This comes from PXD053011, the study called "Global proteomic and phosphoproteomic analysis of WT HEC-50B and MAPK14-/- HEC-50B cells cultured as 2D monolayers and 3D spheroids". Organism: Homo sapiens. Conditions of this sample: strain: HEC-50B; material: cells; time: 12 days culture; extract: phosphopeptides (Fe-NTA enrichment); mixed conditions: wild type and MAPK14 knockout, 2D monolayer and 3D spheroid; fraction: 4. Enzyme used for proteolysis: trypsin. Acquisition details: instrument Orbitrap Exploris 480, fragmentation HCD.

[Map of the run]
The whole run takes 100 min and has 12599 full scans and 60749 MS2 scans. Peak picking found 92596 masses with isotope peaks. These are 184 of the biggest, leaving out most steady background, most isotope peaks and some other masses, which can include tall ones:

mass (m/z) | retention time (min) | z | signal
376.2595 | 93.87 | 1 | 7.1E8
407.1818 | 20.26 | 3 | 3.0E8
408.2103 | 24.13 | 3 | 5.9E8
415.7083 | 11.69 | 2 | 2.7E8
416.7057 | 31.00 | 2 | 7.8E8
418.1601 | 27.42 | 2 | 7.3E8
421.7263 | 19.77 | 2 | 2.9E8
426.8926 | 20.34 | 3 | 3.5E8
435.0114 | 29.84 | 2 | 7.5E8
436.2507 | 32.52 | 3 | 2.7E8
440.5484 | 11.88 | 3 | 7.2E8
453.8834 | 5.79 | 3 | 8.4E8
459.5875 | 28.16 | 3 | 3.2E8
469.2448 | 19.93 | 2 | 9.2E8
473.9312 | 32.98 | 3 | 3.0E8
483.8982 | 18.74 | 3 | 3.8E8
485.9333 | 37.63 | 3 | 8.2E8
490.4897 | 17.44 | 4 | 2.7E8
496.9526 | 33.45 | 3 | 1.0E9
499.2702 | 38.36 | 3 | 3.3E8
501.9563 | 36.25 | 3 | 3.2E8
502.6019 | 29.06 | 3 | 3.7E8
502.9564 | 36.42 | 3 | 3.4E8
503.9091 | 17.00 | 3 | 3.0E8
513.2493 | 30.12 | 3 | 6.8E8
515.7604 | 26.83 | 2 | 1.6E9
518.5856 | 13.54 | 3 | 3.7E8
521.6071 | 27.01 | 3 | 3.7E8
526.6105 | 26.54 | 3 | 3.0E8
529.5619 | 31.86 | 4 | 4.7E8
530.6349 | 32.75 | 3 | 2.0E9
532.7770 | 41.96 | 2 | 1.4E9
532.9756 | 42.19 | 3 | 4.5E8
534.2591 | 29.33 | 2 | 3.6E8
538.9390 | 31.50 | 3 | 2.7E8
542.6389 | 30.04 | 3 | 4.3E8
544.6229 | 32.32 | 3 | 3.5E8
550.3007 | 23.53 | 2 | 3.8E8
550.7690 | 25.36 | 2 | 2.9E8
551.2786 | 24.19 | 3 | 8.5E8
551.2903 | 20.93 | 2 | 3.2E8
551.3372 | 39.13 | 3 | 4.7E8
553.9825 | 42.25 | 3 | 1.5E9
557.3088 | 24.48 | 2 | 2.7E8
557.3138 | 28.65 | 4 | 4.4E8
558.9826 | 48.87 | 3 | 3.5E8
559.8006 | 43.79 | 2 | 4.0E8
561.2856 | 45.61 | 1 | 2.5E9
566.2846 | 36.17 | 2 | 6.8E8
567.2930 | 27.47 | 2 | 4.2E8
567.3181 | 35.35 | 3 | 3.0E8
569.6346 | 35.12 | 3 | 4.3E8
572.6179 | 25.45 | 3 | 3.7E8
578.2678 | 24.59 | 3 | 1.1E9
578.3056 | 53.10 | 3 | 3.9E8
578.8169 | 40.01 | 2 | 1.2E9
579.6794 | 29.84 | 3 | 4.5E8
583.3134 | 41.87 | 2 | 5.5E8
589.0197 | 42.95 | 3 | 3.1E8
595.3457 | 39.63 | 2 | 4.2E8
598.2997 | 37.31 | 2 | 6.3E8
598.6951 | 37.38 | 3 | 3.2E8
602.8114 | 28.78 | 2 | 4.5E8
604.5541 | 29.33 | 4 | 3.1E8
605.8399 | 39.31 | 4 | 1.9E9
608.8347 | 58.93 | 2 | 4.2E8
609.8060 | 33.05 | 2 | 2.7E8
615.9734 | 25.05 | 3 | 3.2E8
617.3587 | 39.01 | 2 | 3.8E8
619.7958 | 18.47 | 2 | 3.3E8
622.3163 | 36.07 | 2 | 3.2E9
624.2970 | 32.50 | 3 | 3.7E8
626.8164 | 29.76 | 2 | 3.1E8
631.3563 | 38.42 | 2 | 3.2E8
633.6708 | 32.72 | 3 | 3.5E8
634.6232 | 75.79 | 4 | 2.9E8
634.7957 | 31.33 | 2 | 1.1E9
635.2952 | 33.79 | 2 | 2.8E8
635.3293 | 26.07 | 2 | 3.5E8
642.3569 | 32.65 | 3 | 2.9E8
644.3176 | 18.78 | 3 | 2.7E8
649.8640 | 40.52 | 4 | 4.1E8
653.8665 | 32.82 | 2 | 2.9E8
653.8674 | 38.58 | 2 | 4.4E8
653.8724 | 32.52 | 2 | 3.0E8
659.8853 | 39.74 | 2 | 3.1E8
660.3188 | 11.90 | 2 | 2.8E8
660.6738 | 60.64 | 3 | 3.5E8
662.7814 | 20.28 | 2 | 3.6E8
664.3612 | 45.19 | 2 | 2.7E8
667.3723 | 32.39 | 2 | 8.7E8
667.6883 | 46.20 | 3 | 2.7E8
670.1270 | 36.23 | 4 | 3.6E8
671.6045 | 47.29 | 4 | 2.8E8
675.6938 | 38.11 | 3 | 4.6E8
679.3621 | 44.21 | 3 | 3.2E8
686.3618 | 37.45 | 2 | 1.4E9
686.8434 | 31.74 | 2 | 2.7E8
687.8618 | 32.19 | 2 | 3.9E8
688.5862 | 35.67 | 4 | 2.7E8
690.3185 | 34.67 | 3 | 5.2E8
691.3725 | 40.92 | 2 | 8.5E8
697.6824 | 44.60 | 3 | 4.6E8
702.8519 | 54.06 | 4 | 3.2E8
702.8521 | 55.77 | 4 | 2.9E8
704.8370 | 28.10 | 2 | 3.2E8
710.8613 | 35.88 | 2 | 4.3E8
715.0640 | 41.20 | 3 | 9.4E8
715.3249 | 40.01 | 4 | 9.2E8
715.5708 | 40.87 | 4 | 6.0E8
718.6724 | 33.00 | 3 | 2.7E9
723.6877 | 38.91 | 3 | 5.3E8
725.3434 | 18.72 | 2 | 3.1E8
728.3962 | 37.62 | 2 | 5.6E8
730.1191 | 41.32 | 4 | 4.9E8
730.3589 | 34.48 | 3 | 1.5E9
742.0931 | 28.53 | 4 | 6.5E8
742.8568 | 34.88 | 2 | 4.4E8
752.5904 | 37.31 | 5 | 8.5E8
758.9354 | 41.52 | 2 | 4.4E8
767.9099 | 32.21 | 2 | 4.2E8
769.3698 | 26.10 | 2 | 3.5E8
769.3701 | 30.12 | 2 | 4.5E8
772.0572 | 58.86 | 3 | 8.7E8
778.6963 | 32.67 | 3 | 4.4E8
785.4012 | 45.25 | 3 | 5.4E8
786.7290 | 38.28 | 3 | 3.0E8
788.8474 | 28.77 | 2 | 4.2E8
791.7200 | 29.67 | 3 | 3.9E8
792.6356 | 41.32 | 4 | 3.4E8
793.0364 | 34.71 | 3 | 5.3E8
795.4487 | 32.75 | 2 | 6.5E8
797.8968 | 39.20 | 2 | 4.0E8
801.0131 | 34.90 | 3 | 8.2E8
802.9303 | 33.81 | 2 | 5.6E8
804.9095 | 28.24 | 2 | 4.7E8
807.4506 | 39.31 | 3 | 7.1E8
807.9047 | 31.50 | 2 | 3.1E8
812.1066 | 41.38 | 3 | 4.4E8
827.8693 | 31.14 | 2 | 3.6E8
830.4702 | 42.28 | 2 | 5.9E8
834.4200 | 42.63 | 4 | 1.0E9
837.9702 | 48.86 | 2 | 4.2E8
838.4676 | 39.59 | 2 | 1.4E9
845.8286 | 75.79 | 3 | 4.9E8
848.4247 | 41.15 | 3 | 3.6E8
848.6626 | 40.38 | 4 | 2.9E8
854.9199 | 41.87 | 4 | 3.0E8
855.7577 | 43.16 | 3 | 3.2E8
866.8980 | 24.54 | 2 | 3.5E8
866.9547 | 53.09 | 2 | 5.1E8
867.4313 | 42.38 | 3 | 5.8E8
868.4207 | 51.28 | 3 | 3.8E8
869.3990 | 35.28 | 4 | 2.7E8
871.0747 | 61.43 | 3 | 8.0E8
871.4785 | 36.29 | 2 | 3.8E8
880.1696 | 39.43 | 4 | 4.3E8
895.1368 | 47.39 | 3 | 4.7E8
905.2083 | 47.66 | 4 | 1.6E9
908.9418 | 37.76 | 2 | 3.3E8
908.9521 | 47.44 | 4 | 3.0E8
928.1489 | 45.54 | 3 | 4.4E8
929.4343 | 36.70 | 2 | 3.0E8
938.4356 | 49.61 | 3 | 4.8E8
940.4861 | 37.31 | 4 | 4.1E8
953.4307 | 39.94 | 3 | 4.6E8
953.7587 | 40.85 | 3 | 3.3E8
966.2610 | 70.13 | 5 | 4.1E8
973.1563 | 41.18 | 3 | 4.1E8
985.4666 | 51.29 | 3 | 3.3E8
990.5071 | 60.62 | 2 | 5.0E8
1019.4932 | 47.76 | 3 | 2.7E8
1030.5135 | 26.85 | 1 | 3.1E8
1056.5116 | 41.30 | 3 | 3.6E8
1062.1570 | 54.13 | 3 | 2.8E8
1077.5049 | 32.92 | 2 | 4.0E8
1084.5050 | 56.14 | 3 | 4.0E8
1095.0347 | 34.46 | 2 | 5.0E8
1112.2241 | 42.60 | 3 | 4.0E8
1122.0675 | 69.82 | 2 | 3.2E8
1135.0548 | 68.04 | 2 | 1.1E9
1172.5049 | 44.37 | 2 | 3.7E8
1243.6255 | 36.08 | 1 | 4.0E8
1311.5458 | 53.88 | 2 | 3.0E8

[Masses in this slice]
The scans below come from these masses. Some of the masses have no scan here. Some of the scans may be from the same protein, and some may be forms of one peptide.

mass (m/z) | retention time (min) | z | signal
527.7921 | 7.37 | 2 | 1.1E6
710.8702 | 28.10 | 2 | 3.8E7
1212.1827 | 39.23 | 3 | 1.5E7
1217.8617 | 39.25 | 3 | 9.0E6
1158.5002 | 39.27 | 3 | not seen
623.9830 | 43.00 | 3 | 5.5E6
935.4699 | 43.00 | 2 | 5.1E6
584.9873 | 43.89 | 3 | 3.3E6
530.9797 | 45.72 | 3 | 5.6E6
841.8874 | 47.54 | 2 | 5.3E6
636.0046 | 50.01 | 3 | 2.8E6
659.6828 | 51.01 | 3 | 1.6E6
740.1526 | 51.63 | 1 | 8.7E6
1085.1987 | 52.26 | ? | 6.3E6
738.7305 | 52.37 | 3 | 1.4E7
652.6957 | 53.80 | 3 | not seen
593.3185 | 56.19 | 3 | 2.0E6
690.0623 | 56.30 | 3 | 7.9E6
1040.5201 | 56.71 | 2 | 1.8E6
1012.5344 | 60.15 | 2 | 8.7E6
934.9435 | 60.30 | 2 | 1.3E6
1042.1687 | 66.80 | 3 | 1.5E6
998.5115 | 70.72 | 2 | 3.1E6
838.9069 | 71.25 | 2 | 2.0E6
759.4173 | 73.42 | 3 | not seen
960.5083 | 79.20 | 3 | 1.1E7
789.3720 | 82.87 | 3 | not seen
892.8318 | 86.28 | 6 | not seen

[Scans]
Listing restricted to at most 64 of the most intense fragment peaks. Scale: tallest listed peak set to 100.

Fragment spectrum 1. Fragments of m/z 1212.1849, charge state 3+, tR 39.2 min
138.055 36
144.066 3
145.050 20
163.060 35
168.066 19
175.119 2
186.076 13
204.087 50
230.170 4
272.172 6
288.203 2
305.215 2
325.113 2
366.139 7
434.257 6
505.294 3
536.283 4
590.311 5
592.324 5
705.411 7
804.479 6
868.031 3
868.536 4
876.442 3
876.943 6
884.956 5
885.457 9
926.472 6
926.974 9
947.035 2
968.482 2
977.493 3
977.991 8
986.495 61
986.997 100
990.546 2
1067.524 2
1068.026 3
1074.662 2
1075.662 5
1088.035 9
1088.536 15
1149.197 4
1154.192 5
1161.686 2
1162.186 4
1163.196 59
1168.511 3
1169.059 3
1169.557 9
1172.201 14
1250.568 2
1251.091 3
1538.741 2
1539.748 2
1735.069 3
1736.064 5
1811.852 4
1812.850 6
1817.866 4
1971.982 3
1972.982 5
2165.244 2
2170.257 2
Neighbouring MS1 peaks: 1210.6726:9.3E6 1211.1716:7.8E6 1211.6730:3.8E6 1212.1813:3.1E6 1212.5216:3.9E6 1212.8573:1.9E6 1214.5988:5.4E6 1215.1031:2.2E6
Peaks accounted for:
* 175.119 = y1
* 272.172 = y2
* 536.283 = y4
* 434.257 = b1
* 505.294 = b2
* 592.324 = b3
* 705.411 = b4
* 804.479 = b5
* 990.546 = b7
* 138.055 = ox HexNAc fragment
* 144.066 = ox HexNAc fragment
* 168.066 = ox HexNAc-2H2O
* 186.076 = ox HexNAc-H2O
* 204.087 = ox HexNAc
* 366.139 = ox HexHexNAc
* 590.311 = Y0+++
* 884.956 = Y0++
* 986.495 = Y1++
* 1088.035 = Y2++
* 1169.059 = Y3++
* 1971.982 = Y1
* 305.215 = tag ion
* 885.457 = Y0++ iso1
* 986.997 = Y1++ iso1
* 1088.536 = Y2++ iso1
* 1169.557 = Y3++ iso1
* 1972.982 = Y1 iso1
Peptide: (tmtpro)-EASIVGEN(HexNAc2Hex9)ETYPR with an M+1 precursor
Confidence: 90%

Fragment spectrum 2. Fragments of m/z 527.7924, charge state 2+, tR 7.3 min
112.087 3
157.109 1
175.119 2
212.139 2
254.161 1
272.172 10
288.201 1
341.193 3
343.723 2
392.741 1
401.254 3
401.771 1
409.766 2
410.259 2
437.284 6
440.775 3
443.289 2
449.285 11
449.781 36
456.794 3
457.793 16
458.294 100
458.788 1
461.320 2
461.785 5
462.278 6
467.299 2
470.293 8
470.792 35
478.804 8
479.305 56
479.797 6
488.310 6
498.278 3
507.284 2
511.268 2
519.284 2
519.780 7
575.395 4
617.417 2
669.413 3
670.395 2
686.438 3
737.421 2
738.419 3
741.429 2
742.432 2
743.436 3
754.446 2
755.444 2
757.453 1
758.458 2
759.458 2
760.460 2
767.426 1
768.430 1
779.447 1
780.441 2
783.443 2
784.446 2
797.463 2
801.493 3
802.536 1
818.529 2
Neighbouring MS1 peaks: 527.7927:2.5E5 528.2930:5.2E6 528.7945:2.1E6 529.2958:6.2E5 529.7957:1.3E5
Peaks accounted for: no assignments
Peptide: unidentified

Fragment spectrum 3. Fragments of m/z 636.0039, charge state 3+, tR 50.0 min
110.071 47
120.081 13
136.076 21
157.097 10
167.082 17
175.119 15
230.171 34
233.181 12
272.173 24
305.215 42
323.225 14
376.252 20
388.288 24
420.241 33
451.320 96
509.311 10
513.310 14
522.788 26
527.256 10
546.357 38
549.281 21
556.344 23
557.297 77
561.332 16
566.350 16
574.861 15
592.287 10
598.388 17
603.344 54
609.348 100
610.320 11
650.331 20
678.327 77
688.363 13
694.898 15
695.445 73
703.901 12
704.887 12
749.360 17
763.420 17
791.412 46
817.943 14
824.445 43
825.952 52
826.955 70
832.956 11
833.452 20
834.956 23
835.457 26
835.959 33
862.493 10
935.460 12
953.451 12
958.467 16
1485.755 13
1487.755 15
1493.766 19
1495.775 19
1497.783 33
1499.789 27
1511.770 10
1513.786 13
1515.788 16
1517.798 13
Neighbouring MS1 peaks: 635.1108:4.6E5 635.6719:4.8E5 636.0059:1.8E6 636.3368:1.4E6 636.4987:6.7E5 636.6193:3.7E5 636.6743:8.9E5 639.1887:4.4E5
Peaks accounted for:
* 451.320 = y1
* 598.388 = y2
* 695.445 = y3
* 420.241 = b1
* 549.281 = b2
* 678.327 = b3
* 791.412 = b4
* 522.788 = b6++
* 509.311 = y6-H3PO4++
* 694.898 = y9-H3PO4++
* 557.297 = b7-H3PO4++
* 650.331 = a3
* 763.420 = a4
* 603.344 = precursor-H3PO4+++
* 120.081 = imm F
* 305.215 = tag ion
Peptide: (tmtpro)-DEEIPRS(ph)PFK(tmtpro)
Confidence: 99%

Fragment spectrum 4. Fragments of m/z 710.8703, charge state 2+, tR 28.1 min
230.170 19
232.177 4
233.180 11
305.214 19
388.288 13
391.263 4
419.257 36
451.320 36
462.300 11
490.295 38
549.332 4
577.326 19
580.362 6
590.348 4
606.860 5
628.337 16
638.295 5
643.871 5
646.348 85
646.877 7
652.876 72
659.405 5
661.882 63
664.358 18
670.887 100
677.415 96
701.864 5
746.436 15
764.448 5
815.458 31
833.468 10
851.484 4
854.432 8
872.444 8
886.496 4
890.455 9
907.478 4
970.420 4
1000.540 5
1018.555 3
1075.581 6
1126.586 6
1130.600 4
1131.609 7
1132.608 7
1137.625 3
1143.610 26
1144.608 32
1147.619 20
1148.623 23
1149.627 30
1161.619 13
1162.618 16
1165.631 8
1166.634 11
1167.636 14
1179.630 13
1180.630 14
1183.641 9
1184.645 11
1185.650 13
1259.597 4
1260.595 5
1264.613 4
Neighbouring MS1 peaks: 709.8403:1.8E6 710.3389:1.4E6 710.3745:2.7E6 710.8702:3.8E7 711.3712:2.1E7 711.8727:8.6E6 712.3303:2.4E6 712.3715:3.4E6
Peaks accounted for:
* 451.320 = y1
* 580.362 = y2
* 677.415 = y3
* 419.257 = b1
* 490.295 = b2
* 577.326 = b3
* 970.420 = b6
* 659.405 = y3-H2O
* 746.436 = y4-H3PO4
* 833.468 = y5-H3PO4
* 646.348 = b4-H3PO4
* 872.444 = b6-H3PO4
* 391.263 = a1
* 462.300 = a2
* 549.332 = a3
* 661.882 = precursor-H3PO4++
* 701.864 = precursor-H2O++
* 305.214 = tag ion
Peptide: (tmtpro)-NASS(ph)PEK(tmtpro)
Confidence: 98%

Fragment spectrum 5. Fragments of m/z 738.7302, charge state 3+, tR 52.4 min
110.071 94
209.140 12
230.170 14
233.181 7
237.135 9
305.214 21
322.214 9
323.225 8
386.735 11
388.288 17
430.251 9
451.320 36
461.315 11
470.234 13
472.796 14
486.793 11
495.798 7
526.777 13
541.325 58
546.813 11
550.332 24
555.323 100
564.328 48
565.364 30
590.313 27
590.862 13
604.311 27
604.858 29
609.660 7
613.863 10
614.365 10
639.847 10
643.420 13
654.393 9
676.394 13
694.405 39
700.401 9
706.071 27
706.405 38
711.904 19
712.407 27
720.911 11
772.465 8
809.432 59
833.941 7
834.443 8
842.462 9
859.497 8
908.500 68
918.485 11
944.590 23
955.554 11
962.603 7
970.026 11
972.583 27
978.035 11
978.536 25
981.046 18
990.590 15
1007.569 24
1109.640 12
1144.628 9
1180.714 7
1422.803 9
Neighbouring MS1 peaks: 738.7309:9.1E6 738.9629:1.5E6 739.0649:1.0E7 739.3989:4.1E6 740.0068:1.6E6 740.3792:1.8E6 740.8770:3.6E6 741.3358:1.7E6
Peaks accounted for:
* 451.320 = y1
* 565.364 = y2
* 694.405 = y3
* 809.432 = y4
* 908.500 = y5
* 1007.569 = y6
* 1144.628 = y7
* 461.315 = b1
* 604.311 = b7++
* 676.394 = y3-H2O
* 643.420 = b3-H3PO4
* 322.214 = b3-H3PO4++
* 772.465 = b4-H3PO4
* 386.735 = b4-H3PO4++
* 859.497 = b5-H3PO4
* 430.251 = b5-H3PO4++
* 470.234 = b5-H2O++
* 972.583 = b6-H3PO4
* 486.793 = b6-H3PO4++
* 526.777 = b6-H2O++
* 1109.640 = b7-H3PO4
* 555.323 = b7-H3PO4++
* 604.858 = b8-H3PO4++
* 654.393 = b9-H3PO4++
* 1422.803 = b10-H3PO4
* 711.904 = b10-H3PO4++
* 706.071 = precursor-H3PO4+++
* 209.140 = int(HV-CO)
* 237.135 = int(HV)
* 110.071 = imm H
* 305.214 = tag ion
* 706.405 = precursor-H3PO4+++ iso1
* 712.407 = b10-H3PO4++ iso1
Peptide: (tmtpro)-RLS(ph)ESLHVVDENK(tmtpro)
Confidence: 99%

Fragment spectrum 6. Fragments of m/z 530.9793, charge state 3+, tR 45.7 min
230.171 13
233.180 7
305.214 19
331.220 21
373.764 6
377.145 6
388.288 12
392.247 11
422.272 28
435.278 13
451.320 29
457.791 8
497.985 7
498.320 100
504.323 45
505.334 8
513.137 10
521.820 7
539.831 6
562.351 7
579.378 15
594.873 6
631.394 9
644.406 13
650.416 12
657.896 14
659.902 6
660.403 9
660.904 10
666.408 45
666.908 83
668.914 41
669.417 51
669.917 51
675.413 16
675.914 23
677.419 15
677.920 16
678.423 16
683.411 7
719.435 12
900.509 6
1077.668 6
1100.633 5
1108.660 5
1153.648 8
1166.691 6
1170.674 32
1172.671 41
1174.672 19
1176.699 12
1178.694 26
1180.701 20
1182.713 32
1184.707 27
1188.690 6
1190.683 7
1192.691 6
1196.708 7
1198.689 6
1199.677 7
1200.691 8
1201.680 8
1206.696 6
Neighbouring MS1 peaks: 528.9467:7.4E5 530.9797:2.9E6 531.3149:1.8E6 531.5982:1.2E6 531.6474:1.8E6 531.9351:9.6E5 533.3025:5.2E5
Peaks accounted for:
* 451.320 = y1
* 579.378 = y2
* 650.416 = y3
* 1199.677 = y7
* 392.247 = b1
* 505.334 = b2
* 331.220 = b3++
* 562.351 = y2-NH3
* 719.435 = y4-H3PO4
* 644.406 = b3-NH3
* 422.272 = b5-H3PO4++
* 457.791 = b6-H3PO4++
* 521.820 = b7-H3PO4++
* 498.320 = precursor-H3PO4+++
* 305.214 = tag ion
* 1200.691 = y7 iso1
Peptide: (tmtpro)-SLRLS(ph)AQK(tmtpro)
Confidence: 99%

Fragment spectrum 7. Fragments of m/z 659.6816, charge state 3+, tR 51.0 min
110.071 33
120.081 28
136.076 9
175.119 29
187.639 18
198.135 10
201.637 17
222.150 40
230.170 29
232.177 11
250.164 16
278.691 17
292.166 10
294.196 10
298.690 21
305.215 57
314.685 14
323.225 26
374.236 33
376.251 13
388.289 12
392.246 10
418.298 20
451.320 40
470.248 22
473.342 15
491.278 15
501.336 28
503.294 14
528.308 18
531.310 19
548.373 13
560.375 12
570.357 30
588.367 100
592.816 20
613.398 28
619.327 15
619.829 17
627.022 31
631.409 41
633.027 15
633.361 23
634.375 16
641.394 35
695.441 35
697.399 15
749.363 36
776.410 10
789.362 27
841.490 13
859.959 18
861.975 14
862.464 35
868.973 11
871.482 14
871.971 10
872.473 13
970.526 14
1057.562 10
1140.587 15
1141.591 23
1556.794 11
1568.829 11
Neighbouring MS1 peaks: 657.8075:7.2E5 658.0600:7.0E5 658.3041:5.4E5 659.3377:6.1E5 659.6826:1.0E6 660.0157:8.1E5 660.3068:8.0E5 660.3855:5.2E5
Against scan 3, this peptide measures about 71.03 Da heavier. Shared peaks include that scan's y1 and y3. Shifted by that mass: scan 3's b1 to 491.278 (b2 here), b3 to 749.363 (b4 here).
Peaks accounted for:
* 451.320 = y1
* 695.441 = y3
* 376.251 = b1
* 491.278 = b2
* 749.363 = b4
* 592.816 = b8-H3PO4++
* 627.022 = precursor-H3PO4+++
* 120.081 = imm F
* 305.215 = tag ion
Peptide: (tmtpro)-ADEEIPRS(ph)PFK(tmtpro)
Confidence: 80%

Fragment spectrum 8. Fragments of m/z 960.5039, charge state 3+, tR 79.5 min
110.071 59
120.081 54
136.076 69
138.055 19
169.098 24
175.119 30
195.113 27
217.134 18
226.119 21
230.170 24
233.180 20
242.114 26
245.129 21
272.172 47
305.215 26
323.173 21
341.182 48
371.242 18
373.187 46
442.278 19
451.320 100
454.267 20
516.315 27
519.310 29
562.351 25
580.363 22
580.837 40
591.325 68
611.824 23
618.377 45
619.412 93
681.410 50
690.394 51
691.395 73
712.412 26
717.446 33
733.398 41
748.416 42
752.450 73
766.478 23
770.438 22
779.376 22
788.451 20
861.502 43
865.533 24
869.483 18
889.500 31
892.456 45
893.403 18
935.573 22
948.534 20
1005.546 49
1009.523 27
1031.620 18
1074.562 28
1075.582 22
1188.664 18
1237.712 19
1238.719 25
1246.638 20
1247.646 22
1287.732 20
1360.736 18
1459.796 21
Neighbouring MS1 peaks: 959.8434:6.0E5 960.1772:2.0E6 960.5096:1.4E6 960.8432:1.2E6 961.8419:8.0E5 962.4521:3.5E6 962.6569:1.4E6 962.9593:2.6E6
Peaks accounted for:
* 451.320 = y1
* 580.363 = y2
* 681.410 = y3
* 752.450 = y4
* 865.533 = y5
* 1237.712 = y8
* 562.351 = b3
* 691.395 = b4
* 748.416 = b5
* 861.502 = b6
* 948.534 = b7
* 1005.546 = b8
* 373.187 = int(PFQ)
* 120.081 = imm F
* 305.215 = tag ion
* 1238.719 = y8 iso1
Peptide: (tmtpro)-SVAEGLSGS(ph)LVQ(deam)EPFQLATEK(tmtpro)
Confidence: 45%
Other possibilities: (tmtpro)-SVAEGLSGS(ph)LVQEPFQLATEK(tmtpro) with an M+1 precursor, 40%

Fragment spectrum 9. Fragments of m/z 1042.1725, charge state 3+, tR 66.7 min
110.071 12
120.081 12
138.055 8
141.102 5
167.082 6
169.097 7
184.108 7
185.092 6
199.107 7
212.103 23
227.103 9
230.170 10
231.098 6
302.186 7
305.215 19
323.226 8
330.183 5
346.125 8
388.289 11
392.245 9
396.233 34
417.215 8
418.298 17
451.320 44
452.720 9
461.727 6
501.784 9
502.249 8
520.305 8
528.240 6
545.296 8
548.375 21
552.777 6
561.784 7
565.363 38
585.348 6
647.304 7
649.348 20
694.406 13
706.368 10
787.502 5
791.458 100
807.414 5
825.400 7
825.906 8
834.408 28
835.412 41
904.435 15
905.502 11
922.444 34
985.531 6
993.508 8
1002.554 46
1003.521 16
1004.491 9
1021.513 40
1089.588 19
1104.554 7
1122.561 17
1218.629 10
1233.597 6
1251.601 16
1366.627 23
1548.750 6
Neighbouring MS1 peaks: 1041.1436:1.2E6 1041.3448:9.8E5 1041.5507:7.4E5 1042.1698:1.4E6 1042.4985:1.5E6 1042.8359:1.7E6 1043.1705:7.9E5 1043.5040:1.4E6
Peaks accounted for:
* 451.320 = y1
* 565.363 = y2
* 694.406 = y3
* 791.458 = y4
* 396.233 = y4++
* 905.502 = y5
* 1002.554 = y6
* 501.784 = y6++
* 1089.588 = y7
* 545.296 = y7++
* 1218.629 = y8
* 392.245 = b1
* 520.305 = b2
* 649.348 = b3
* 706.368 = b4
* 835.412 = b5
* 922.444 = b6
* 1021.513 = b7
* 1122.561 = b8
* 1251.601 = b9
* 1366.627 = b10
* 985.531 = y6-NH3
* 904.435 = b6-H2O
* 1004.491 = b7-NH3
* 1104.554 = b8-H2O
* 1233.597 = b9-H2O
* 807.414 = a5
* 167.082 = int(SP-H2O)
* 184.108 = int(PN-CO)
* 185.092 = int(SP)
* 199.107 = int(PE-CO)
* 212.103 = int(PN)
* 227.103 = int(PE)
* 231.098 = int(TE)
* 346.125 = int(TED)
* 120.081 = imm F
* 305.215 = tag ion
Peptide: (tmtpro)-SQEGESVTEDIS(ph)FLESPNPENK(tmtpro)
Confidence: 90%

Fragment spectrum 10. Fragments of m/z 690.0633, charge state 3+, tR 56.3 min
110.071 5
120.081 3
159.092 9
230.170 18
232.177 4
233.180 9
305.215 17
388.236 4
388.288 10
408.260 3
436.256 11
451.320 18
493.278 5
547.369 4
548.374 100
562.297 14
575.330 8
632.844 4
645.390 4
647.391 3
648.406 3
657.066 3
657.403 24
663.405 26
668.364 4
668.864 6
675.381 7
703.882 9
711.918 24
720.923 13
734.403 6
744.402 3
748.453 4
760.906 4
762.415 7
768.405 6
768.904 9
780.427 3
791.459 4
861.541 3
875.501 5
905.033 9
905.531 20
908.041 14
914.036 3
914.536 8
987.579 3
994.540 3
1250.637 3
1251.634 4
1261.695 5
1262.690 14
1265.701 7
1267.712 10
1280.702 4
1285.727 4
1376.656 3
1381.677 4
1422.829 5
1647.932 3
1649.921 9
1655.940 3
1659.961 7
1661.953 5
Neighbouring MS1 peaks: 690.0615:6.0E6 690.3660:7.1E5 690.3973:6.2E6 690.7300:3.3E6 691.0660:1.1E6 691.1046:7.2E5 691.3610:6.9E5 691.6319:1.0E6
Peaks accounted for:
* 451.320 = y1
* 548.374 = y2
* 663.405 = y3
* 436.256 = b1
* 493.278 = b2
* 760.906 = b8++
* 645.390 = y3-H2O
* 562.297 = b3-H3PO4
* 675.381 = b4-H3PO4
* 762.415 = b5-H3PO4
* 875.501 = b6-H3PO4
* 1422.829 = b8-H3PO4
* 711.918 = b8-H3PO4++
* 408.260 = a1
* 657.403 = precursor-H3PO4+++
* 748.453 = int(SIK(tmtpro)D)
* 305.215 = tag ion
Peptide: (tmtpro)-MGS(ph)LSIK(tmtpro)DPK(tmtpro)
Confidence: 95%

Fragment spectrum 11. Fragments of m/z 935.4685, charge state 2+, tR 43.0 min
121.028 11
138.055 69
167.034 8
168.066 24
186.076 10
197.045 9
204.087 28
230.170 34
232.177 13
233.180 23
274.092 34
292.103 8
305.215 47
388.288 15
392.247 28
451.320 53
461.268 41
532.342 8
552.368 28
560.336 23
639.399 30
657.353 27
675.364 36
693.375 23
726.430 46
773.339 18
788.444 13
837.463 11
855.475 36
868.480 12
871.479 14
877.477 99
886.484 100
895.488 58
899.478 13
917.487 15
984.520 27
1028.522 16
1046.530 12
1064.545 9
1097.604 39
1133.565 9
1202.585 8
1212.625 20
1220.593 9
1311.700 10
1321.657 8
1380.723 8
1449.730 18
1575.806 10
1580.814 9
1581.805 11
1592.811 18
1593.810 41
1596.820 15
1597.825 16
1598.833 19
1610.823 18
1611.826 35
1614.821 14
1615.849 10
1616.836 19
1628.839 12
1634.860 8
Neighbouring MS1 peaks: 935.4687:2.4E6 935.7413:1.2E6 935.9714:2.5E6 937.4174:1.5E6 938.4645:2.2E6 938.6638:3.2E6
Peaks accounted for:
* 451.320 = y1
* 552.368 = y2
* 639.399 = y3
* 726.430 = y4
* 855.475 = y5
* 984.520 = y6
* 1097.604 = y7
* 1212.625 = y8
* 1311.700 = y9
* 392.247 = b1
* 773.339 = b4
* 837.463 = y5-H2O
* 1380.723 = y10-H3PO4
* 461.268 = b2-H3PO4
* 560.336 = b3-H3PO4
* 675.364 = b4-H3PO4
* 788.444 = b5-H3PO4
* 917.487 = b6-H3PO4
* 1046.530 = b7-H3PO4
* 1133.565 = b8-H3PO4
* 1220.593 = b9-H3PO4
* 1321.657 = b10-H3PO4
* 886.484 = precursor-H3PO4++
* 305.215 = tag ion
Peptide: (tmtpro)-SS(ph)VDLEESSTK(tmtpro)
Confidence: 99%

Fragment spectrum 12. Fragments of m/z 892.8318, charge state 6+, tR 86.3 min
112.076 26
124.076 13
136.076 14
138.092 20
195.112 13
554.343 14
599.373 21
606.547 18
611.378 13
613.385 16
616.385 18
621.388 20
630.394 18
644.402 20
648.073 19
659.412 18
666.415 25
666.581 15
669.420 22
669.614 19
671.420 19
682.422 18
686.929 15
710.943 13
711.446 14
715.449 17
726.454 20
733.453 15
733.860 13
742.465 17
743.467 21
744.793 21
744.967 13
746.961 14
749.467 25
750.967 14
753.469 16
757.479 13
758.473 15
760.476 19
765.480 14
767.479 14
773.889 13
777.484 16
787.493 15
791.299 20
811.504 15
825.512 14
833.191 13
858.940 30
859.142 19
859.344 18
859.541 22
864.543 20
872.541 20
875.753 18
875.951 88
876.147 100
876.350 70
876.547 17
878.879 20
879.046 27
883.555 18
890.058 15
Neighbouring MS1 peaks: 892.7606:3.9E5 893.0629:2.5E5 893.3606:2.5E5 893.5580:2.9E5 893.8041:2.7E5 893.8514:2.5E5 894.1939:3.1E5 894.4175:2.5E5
Peaks accounted for: no assignments
Peptide: unknown

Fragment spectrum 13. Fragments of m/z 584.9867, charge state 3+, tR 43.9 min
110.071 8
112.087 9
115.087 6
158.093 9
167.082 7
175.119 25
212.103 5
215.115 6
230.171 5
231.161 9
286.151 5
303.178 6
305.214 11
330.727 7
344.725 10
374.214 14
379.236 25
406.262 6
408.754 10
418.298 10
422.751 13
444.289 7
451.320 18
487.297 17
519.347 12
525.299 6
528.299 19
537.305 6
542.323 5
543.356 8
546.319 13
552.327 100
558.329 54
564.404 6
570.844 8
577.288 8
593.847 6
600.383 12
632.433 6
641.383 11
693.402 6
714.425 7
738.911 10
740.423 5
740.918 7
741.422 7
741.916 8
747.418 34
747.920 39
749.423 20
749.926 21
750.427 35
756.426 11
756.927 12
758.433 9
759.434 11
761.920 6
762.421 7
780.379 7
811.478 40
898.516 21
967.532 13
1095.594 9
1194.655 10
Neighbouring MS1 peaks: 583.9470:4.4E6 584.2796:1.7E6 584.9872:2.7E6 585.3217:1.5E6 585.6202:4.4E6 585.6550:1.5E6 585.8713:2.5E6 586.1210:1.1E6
Peaks accounted for:
* 175.119 = y1
* 303.178 = y3
* 374.214 = y4
* 487.297 = y5
* 600.383 = y6
* 714.425 = y7
* 811.478 = y8
* 898.516 = y9
* 231.161 = b1++
* 344.725 = b3++
* 577.288 = b7++
* 158.093 = y1-NH3
* 215.115 = y2-NH3
* 286.151 = y3-NH3
* 967.532 = y10-H3PO4
* 1095.594 = y11-H3PO4
* 1194.655 = y12-H3PO4
* 543.356 = b2-NH3
* 379.236 = b4-H3PO4++
* 422.751 = b5-H3PO4++
* 528.299 = b7-H3PO4++
* 641.383 = b9-H3PO4++
* 552.327 = precursor-H3PO4+++
* 212.103 = int(PN)
* 112.087 = imm R-NH3
* 305.214 = tag ion
Peptide: (tmtpro)-RVQS(ph)SPNLLAAGR
Confidence: 95%

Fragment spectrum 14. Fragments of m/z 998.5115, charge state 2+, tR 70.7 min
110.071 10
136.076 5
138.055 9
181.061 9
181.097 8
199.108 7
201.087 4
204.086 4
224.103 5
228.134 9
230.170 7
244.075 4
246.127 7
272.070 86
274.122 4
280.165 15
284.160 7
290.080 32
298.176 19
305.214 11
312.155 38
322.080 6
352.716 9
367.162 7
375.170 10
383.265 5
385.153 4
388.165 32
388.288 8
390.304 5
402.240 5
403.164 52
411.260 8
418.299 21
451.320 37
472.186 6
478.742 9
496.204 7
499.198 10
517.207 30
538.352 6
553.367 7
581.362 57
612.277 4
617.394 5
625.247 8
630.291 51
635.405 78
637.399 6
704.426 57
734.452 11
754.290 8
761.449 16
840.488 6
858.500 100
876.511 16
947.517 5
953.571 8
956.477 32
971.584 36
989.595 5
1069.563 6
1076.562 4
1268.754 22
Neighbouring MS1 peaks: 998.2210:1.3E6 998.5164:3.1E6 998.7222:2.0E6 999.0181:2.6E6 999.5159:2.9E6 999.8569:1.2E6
Peaks accounted for:
* 451.320 = y1
* 538.352 = y2
* 635.405 = y3
* 956.477 = y6
* 1069.563 = y7
* 290.080 = b2
* 403.164 = b3
* 517.207 = b4
* 630.291 = b5
* 617.394 = y3-H2O
* 704.426 = y4-H3PO4
* 761.449 = y5-H3PO4
* 858.500 = y6-H3PO4
* 971.584 = y7-H3PO4
* 1268.754 = y10-H3PO4
* 272.070 = b2-H2O
* 385.153 = b3-H2O
* 499.198 = b4-H2O
* 612.277 = b5-H2O
* 375.170 = a3
* 181.097 = int(PT-H2O)
* 199.108 = int(PT)
* 228.134 = int(IN)
* 246.127 = int(C(cam)I-CO)
* 274.122 = int(C(cam)I)
* 280.165 = int(PTV-H2O)
* 298.176 = int(PTV)
* 322.080 = int(PGS(ph))
* 388.165 = int(C(cam)IN)
* 411.260 = int(LPTV)
* 305.214 = tag ion
Peptide: (ac)-SC(cam)INLPTVLPGS(ph)PSK(tmtpro)
Confidence: 99%

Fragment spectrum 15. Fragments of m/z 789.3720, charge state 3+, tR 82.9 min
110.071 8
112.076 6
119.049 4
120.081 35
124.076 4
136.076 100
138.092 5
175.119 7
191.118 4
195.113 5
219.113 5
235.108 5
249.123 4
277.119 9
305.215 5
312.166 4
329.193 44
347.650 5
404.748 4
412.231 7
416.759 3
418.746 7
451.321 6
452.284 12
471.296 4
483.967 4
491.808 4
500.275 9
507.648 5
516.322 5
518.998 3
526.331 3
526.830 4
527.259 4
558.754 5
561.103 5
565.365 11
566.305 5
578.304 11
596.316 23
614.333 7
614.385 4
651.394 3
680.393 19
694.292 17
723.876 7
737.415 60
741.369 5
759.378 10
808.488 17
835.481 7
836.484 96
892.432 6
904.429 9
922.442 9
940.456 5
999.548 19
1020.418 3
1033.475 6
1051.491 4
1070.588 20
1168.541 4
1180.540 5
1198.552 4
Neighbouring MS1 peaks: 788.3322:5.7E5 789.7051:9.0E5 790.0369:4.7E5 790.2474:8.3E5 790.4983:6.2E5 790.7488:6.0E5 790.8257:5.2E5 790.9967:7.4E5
Peaks accounted for:
* 175.119 = y1
* 329.193 = y3
* 694.292 = y6
* 347.650 = y6++
* 1020.418 = y8
* 452.284 = b1
* 565.365 = b2
* 680.393 = b3
* 737.415 = b4
* 836.484 = b5
* 999.548 = b6
* 1070.588 = b7
* 312.166 = y3-NH3
* 412.231 = y4-H3PO4
* 596.316 = y6-H3PO4
* 759.378 = y7-H3PO4
* 922.442 = y8-H3PO4
* 1051.491 = y9-H3PO4
* 1198.552 = y10-H3PO4
* 808.488 = a5
* 191.118 = int(AF-CO)
* 219.113 = int(AF)
* 235.108 = int(YA)
* 249.123 = int(FE-CO)
* 277.119 = int(FE)
* 120.081 = imm F
* 136.076 = imm Y
* 305.215 = tag ion
Peptide: (tmtpro)-FLDGVYAFEYYPST(ph)PGR
Confidence: 95%

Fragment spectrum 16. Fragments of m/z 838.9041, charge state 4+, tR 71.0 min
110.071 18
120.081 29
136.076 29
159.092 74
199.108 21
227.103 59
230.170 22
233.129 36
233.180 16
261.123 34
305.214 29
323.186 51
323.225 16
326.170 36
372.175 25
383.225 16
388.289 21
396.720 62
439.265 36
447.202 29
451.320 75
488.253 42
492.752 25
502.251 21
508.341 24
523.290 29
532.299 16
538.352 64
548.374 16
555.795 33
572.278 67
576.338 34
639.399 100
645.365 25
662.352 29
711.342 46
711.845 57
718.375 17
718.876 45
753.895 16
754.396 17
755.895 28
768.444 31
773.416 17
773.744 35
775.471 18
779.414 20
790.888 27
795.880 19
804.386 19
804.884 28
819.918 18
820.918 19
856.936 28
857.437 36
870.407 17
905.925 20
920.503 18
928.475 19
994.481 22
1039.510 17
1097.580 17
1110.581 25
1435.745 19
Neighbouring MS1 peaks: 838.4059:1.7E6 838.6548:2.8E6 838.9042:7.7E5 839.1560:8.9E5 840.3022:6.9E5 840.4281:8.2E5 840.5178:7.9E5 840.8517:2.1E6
Peaks accounted for:
* 451.320 = y1
* 576.338 = b2
* 372.175 = b3++
* 502.251 = b5++
* 711.342 = b9++
* 804.386 = b10++
* 645.365 = b3-H3PO4
* 323.186 = b3-H3PO4++
* 396.720 = b4-H3PO4++
* 532.299 = b7-H3PO4++
* 572.278 = b7-H2O++
* 662.352 = b9-H3PO4++
* 820.918 = b11-H3PO4++
* 326.170 = int(PEV)
* 447.202 = int(PYW)
* 120.081 = imm F
* 136.076 = imm Y
* 159.092 = imm W
* 305.214 = tag ion
* 711.845 = b9++ iso1
* 804.884 = b10++ iso1
Peptide: (tmtpro)-RDS(ph)FIGTPYWMAPEVVM(ox)C(cam)ETMK(tmtpro)
Confidence: 60%
Other possibilities: (tmtpro)-RDS(ph)FIGTPYWMAPEVVMC(cam)ETM(ox)K(tmtpro), 30%

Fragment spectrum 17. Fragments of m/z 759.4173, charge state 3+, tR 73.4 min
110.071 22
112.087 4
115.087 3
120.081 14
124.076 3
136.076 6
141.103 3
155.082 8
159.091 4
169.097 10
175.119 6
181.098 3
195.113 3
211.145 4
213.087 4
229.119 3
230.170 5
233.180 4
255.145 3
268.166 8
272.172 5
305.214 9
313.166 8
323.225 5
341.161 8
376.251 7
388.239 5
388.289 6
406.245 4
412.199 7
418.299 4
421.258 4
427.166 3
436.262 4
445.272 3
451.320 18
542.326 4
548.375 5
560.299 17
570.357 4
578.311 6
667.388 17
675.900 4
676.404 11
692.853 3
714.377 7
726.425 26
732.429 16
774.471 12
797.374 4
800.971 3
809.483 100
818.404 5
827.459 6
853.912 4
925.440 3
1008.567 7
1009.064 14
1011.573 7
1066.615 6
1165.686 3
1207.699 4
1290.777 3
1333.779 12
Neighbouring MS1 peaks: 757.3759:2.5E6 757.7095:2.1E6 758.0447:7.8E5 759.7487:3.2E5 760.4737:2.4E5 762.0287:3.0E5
Peaks accounted for: no assignments
Peptide: no reliable match

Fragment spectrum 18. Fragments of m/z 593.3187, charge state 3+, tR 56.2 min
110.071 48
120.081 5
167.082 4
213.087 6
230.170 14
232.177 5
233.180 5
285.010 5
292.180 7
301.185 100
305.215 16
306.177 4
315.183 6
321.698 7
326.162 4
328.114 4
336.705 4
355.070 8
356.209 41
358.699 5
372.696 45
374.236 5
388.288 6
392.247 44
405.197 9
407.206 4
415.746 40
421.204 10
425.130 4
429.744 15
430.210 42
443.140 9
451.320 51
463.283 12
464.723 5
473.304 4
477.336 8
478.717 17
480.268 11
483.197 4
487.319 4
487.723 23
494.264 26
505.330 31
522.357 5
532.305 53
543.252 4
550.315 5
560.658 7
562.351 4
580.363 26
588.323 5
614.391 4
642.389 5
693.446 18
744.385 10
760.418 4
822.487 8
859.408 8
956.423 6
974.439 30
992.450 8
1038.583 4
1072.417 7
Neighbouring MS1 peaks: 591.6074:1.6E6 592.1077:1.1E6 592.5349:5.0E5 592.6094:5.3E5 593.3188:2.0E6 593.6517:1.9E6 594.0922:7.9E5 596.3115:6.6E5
Peaks accounted for:
* 451.320 = y1
* 580.363 = y2
* 693.446 = y3
* 822.487 = y4
* 392.247 = b1
* 505.330 = b2
* 642.389 = b3
* 321.698 = b3++
* 405.197 = b4++
* 543.252 = b6++
* 562.351 = y2-H2O
* 1038.583 = y6-H3PO4
* 588.323 = y7-H3PO4++
* 487.319 = b2-H2O
* 356.209 = b4-H3PO4++
* 429.744 = b5-H3PO4++
* 494.264 = b6-H3PO4++
* 477.336 = a2
* 614.391 = a3
* 560.658 = precursor-H3PO4+++
* 110.071 = imm H
* 120.081 = imm F
* 305.215 = tag ion
Peptide: (tmtpro)-SIHS(ph)FELEK(tmtpro)
Confidence: 99%

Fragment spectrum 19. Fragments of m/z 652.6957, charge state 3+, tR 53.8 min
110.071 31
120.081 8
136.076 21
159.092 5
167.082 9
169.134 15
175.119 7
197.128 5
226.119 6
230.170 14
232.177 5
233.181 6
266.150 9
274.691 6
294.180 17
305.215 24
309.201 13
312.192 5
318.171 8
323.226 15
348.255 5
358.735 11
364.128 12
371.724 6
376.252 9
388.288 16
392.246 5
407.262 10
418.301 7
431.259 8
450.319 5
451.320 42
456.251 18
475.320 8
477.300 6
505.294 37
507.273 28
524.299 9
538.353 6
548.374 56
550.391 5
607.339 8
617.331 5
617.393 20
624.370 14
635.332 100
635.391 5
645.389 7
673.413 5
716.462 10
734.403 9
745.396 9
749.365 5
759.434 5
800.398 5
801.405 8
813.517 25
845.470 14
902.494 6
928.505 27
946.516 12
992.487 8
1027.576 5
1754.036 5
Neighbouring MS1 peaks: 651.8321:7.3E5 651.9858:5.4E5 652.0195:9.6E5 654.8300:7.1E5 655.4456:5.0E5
Peaks accounted for:
* 451.320 = y1
* 548.374 = y2
* 274.691 = y2++
* 456.251 = y5++
* 392.246 = b1
* 507.273 = b2
* 635.332 = b3
* 845.470 = b5
* 946.516 = b6
* 617.393 = y3-H3PO4
* 309.201 = y3-H3PO4++
* 716.462 = y4-H3PO4
* 358.735 = y4-H3PO4++
* 813.517 = y5-H3PO4
* 407.262 = y5-H3PO4++
* 928.505 = b6-H2O
* 1027.576 = b7-H2O
* 607.339 = a3
* 169.134 = int(VP-CO)
* 197.128 = int(VP)
* 226.119 = int(QP)
* 294.180 = int(PLT-H2O)
* 312.192 = int(PLT)
* 364.128 = int(PVS(ph))
* 305.215 = tag ion
Peptide: (tmtpro)-SDQPLTVPVS(ph)PK(tmtpro)
Confidence: 99%

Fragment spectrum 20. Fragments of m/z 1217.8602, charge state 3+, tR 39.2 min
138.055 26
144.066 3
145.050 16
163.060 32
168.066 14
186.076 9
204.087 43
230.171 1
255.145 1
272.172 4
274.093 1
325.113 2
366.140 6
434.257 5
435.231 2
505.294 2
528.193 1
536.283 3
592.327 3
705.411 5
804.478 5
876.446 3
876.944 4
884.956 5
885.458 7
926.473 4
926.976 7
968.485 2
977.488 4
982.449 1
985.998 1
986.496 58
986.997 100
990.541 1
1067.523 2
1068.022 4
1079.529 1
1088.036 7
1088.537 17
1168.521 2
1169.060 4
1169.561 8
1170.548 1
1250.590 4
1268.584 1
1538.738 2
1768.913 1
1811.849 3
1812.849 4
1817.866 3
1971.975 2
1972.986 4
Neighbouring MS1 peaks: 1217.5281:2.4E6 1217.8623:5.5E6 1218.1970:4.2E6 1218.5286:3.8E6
Peaks accounted for:
* 272.172 = y2
* 435.231 = y3
* 536.283 = y4
* 434.257 = b1
* 505.294 = b2
* 592.327 = b3
* 705.411 = b4
* 804.478 = b5
* 990.541 = b7
* 255.145 = y2-NH3
* 138.055 = ox HexNAc fragment
* 144.066 = ox HexNAc fragment
* 168.066 = ox HexNAc-2H2O
* 186.076 = ox HexNAc-H2O
* 204.087 = ox HexNAc
* 274.093 = ox NeuAc-H2O
* 366.140 = ox HexHexNAc
* 528.193 = ox Hex2HexNAc
* 884.956 = Y0++
* 986.496 = Y1++
* 1088.036 = Y2++
* 1169.060 = Y3++
* 1768.913 = Y0
* 1971.975 = Y1
* 885.458 = Y0++ iso1
* 986.997 = Y1++ iso1
* 1088.537 = Y2++ iso1
* 1169.561 = Y3++ iso1
* 1972.986 = Y1 iso1
Peptide: (tmtpro)-EASIVGENETYPR, glycosylated (about 1882 Da of glycan, composition uncertain), taking the precursor as the M+1 isotope peak
Confidence: 90%

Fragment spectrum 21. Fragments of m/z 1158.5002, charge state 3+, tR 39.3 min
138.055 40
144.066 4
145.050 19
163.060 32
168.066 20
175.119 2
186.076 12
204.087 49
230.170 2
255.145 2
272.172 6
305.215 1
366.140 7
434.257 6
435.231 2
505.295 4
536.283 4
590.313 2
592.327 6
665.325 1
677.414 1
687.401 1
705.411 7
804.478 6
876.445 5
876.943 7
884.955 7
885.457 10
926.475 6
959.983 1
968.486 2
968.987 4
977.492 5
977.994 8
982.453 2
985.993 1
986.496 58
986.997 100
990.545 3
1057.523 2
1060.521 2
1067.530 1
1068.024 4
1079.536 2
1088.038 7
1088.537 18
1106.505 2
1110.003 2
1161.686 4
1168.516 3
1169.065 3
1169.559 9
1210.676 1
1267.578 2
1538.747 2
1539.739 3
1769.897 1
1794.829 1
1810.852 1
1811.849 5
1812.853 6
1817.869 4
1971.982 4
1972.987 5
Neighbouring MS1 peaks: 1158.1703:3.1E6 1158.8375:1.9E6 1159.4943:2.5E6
Peaks accounted for:
* 175.119 = y1
* 272.172 = y2
* 435.231 = y3
* 536.283 = y4
* 665.325 = y5
* 434.257 = b1
* 505.295 = b2
* 592.327 = b3
* 705.411 = b4
* 804.478 = b5
* 990.545 = b7
* 255.145 = y2-NH3
* 687.401 = b4-H2O
* 677.414 = a4
* 138.055 = ox HexNAc fragment
* 144.066 = ox HexNAc fragment
* 168.066 = ox HexNAc-2H2O
* 186.076 = ox HexNAc-H2O
* 204.087 = ox HexNAc
* 366.140 = ox HexHexNAc
* 590.313 = Y0+++
* 884.955 = Y0++
* 986.496 = Y1++
* 1088.038 = Y2++
* 1169.065 = Y3++
* 1971.982 = Y1
* 305.215 = tag ion
* 885.457 = Y0++ iso1
* 986.997 = Y1++ iso1
* 1088.537 = Y2++ iso1
* 1169.559 = Y3++ iso1
* 1972.987 = Y1 iso1
Peptide: (tmtpro)-EASIVGEN(HexNAc2Hex8)ETYPR with an M+2 precursor
Confidence: 90%

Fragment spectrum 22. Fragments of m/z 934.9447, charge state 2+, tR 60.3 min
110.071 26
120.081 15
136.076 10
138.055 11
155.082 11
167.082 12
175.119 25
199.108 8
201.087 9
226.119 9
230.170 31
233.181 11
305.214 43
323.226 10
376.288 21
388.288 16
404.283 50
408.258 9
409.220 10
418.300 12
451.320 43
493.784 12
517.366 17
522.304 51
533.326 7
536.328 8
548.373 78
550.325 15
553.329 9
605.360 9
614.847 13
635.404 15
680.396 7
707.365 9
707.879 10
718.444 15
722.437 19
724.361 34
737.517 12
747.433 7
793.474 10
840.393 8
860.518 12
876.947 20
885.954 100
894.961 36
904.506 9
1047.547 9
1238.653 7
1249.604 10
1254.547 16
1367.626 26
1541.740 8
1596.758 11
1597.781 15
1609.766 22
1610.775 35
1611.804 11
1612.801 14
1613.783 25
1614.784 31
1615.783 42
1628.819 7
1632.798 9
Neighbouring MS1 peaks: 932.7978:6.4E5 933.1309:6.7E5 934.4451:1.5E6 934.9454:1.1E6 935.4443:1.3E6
Peaks accounted for:
* 175.119 = y1
* 409.220 = y3
* 522.304 = y4
* 724.361 = y6
* 404.283 = b1
* 517.366 = b2
* 376.288 = a1
* 120.081 = imm F
* 305.214 = tag ion
Peptide: (tmtpro)-VLGS(ph)SNSDSDLFSR with an M+1 precursor
Confidence: 45%
Other possibilities: (tmtpro)-VLGSS(ph)NSDSDLFSR with an M+1 precursor, 25%; (tmtpro)-VLGSSNS(ph)DSDLFSR with an M+1 precursor, 10%

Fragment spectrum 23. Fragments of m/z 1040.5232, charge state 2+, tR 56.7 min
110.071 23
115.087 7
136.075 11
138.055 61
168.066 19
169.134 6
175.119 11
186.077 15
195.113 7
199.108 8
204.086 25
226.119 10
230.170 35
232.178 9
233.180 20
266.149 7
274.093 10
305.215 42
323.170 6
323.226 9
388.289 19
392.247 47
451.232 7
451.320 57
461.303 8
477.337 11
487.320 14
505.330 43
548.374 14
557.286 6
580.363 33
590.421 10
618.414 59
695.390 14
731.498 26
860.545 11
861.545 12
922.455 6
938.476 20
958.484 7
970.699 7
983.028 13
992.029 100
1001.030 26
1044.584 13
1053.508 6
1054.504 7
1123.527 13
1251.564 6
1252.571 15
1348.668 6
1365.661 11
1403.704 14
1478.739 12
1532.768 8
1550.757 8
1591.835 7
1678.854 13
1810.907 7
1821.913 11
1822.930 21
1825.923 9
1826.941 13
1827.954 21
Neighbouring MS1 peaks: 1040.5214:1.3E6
Peaks accounted for:
* 451.320 = y1
* 580.363 = y2
* 695.390 = y3
* 938.476 = y5
* 1053.508 = y6
* 392.247 = b1
* 505.330 = b2
* 618.414 = b3
* 731.498 = b4
* 860.545 = b5
* 1251.564 = y8-H3PO4
* 487.320 = b2-H2O
* 1044.584 = b7-H3PO4
* 477.337 = a2
* 590.421 = a3
* 305.215 = tag ion
* 861.545 = b5 iso1
* 1054.504 = y6 iso1
Peptide: (tmtpro)-SILLES(ph)DNEDEK(tmtpro)
Confidence: 99%

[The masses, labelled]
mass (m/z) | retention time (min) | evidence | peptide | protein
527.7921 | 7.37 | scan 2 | not assigned | -
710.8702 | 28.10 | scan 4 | (tmtpro)-NASS(ph)PEK(tmtpro) | TPX2
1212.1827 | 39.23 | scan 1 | (tmtpro)-EASIVGEN(HexNAc2Hex9)ETYPR with an M+1 precursor | SEL1L
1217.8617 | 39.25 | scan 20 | (tmtpro)-EASIVGENETYPR carrying about 1882 Da of N-glycan of unsettled composition, taking the precursor as the M+1 isotope peak | SEL1L
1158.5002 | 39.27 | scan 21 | (tmtpro)-EASIVGEN(HexNAc2Hex8)ETYPR with an M+2 precursor | SEL1L
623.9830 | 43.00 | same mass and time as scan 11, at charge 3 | (tmtpro)-SS(ph)VDLEESSTK(tmtpro) | BOD1L1
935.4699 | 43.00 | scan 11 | (tmtpro)-SS(ph)VDLEESSTK(tmtpro) | BOD1L1
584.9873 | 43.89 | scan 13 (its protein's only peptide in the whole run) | (tmtpro)-RVQS(ph)SPNLLAAGR | SORBS2 (or a close relative) (rests on one peptide)
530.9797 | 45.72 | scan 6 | (tmtpro)-SLRLS(ph)AQK(tmtpro) | TPX2
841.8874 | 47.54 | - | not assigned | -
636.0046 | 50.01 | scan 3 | (tmtpro)-DEEIPRS(ph)PFK(tmtpro) | FLNB
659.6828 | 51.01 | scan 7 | (tmtpro)-ADEEIPRS(ph)PFK(tmtpro) (uncertain) | FLNB, if the peptide is right
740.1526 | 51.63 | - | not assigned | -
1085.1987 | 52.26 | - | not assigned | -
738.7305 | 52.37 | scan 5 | (tmtpro)-RLS(ph)ESLHVVDENK(tmtpro) | BOD1L1
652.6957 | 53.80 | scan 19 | (tmtpro)-SDQPLTVPVS(ph)PK(tmtpro) | TPX2
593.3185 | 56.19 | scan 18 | (tmtpro)-SIHS(ph)FELEK(tmtpro) | TTBK2
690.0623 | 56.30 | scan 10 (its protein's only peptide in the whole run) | (tmtpro)-MGS(ph)LSIK(tmtpro)DPK(tmtpro) | STK10 (rests on one peptide)
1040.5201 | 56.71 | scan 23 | (tmtpro)-SILLES(ph)DNEDEK(tmtpro) | TTBK2
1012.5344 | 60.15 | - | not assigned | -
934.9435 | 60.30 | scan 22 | (tmtpro)-VLGS(ph)SNSDSDLFSR with an M+1 precursor (only a guess) | TTBK2, if the peptide is right
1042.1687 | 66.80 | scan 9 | (tmtpro)-SQEGESVTEDIS(ph)FLESPNPENK(tmtpro) | SEL1L
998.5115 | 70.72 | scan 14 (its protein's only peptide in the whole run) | (ac)-SC(cam)INLPTVLPGS(ph)PSK(tmtpro) | TK1 (rests on one peptide)
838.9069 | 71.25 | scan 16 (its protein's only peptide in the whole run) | (tmtpro)-RDS(ph)FIGTPYWMAPEVVM(ox)C(cam)ETMK(tmtpro) (site uncertain) | STK10 (rests on one peptide)
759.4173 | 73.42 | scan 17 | not assigned | -
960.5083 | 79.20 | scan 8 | (tmtpro)-SVAEGLSGS(ph)LVQ(deam)EPFQLATEK(tmtpro) (uncertain) | TPX2
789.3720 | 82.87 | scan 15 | (tmtpro)-FLDGVYAFEYYPST(ph)PGR | FLNB
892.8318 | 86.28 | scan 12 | not assigned | -

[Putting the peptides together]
- Scans 1, 9, 20 and 21: 2 peptides of Protein sel-1 homolog 1 (SEL1L, Q9UBV2). These scans cover residues 81-102 and 601-613 of its 794 residues.
- Scans 3 and 15: 2 peptides of Filamin-B (FLNB, O75369). These scans cover residues 506-522 and 1499-1508 of its 2602 residues. Scan 7 may belong here too.
- Scans 4, 6, 8 and 19: 4 peptides of Targeting protein for Xklp2 (TPX2, Q9ULW0). These scans cover residues 121-128, 183-189, 646-666 and 729-740 of its 747 residues.
- Scans 5 and 11: 2 peptides of Biorientation of chromosomes in cell division protein 1-like 1 (BOD1L1, Q8NFC6). These scans cover residues 537-547 and 633-645 of its 3051 residues.
- Scans 10 and 16: 2 peptides of Serine/threonine-protein kinase 10 (STK10, O94804). These scans cover residues 189-210 and 512-521 of its 968 residues.
- Scans 18 and 23: 2 peptides of Tau-tubulin kinase 2 (TTBK2, Q6IQ55). These scans cover residues 445-453 and 781-792 of its 1244 residues. Scan 22 may belong here too.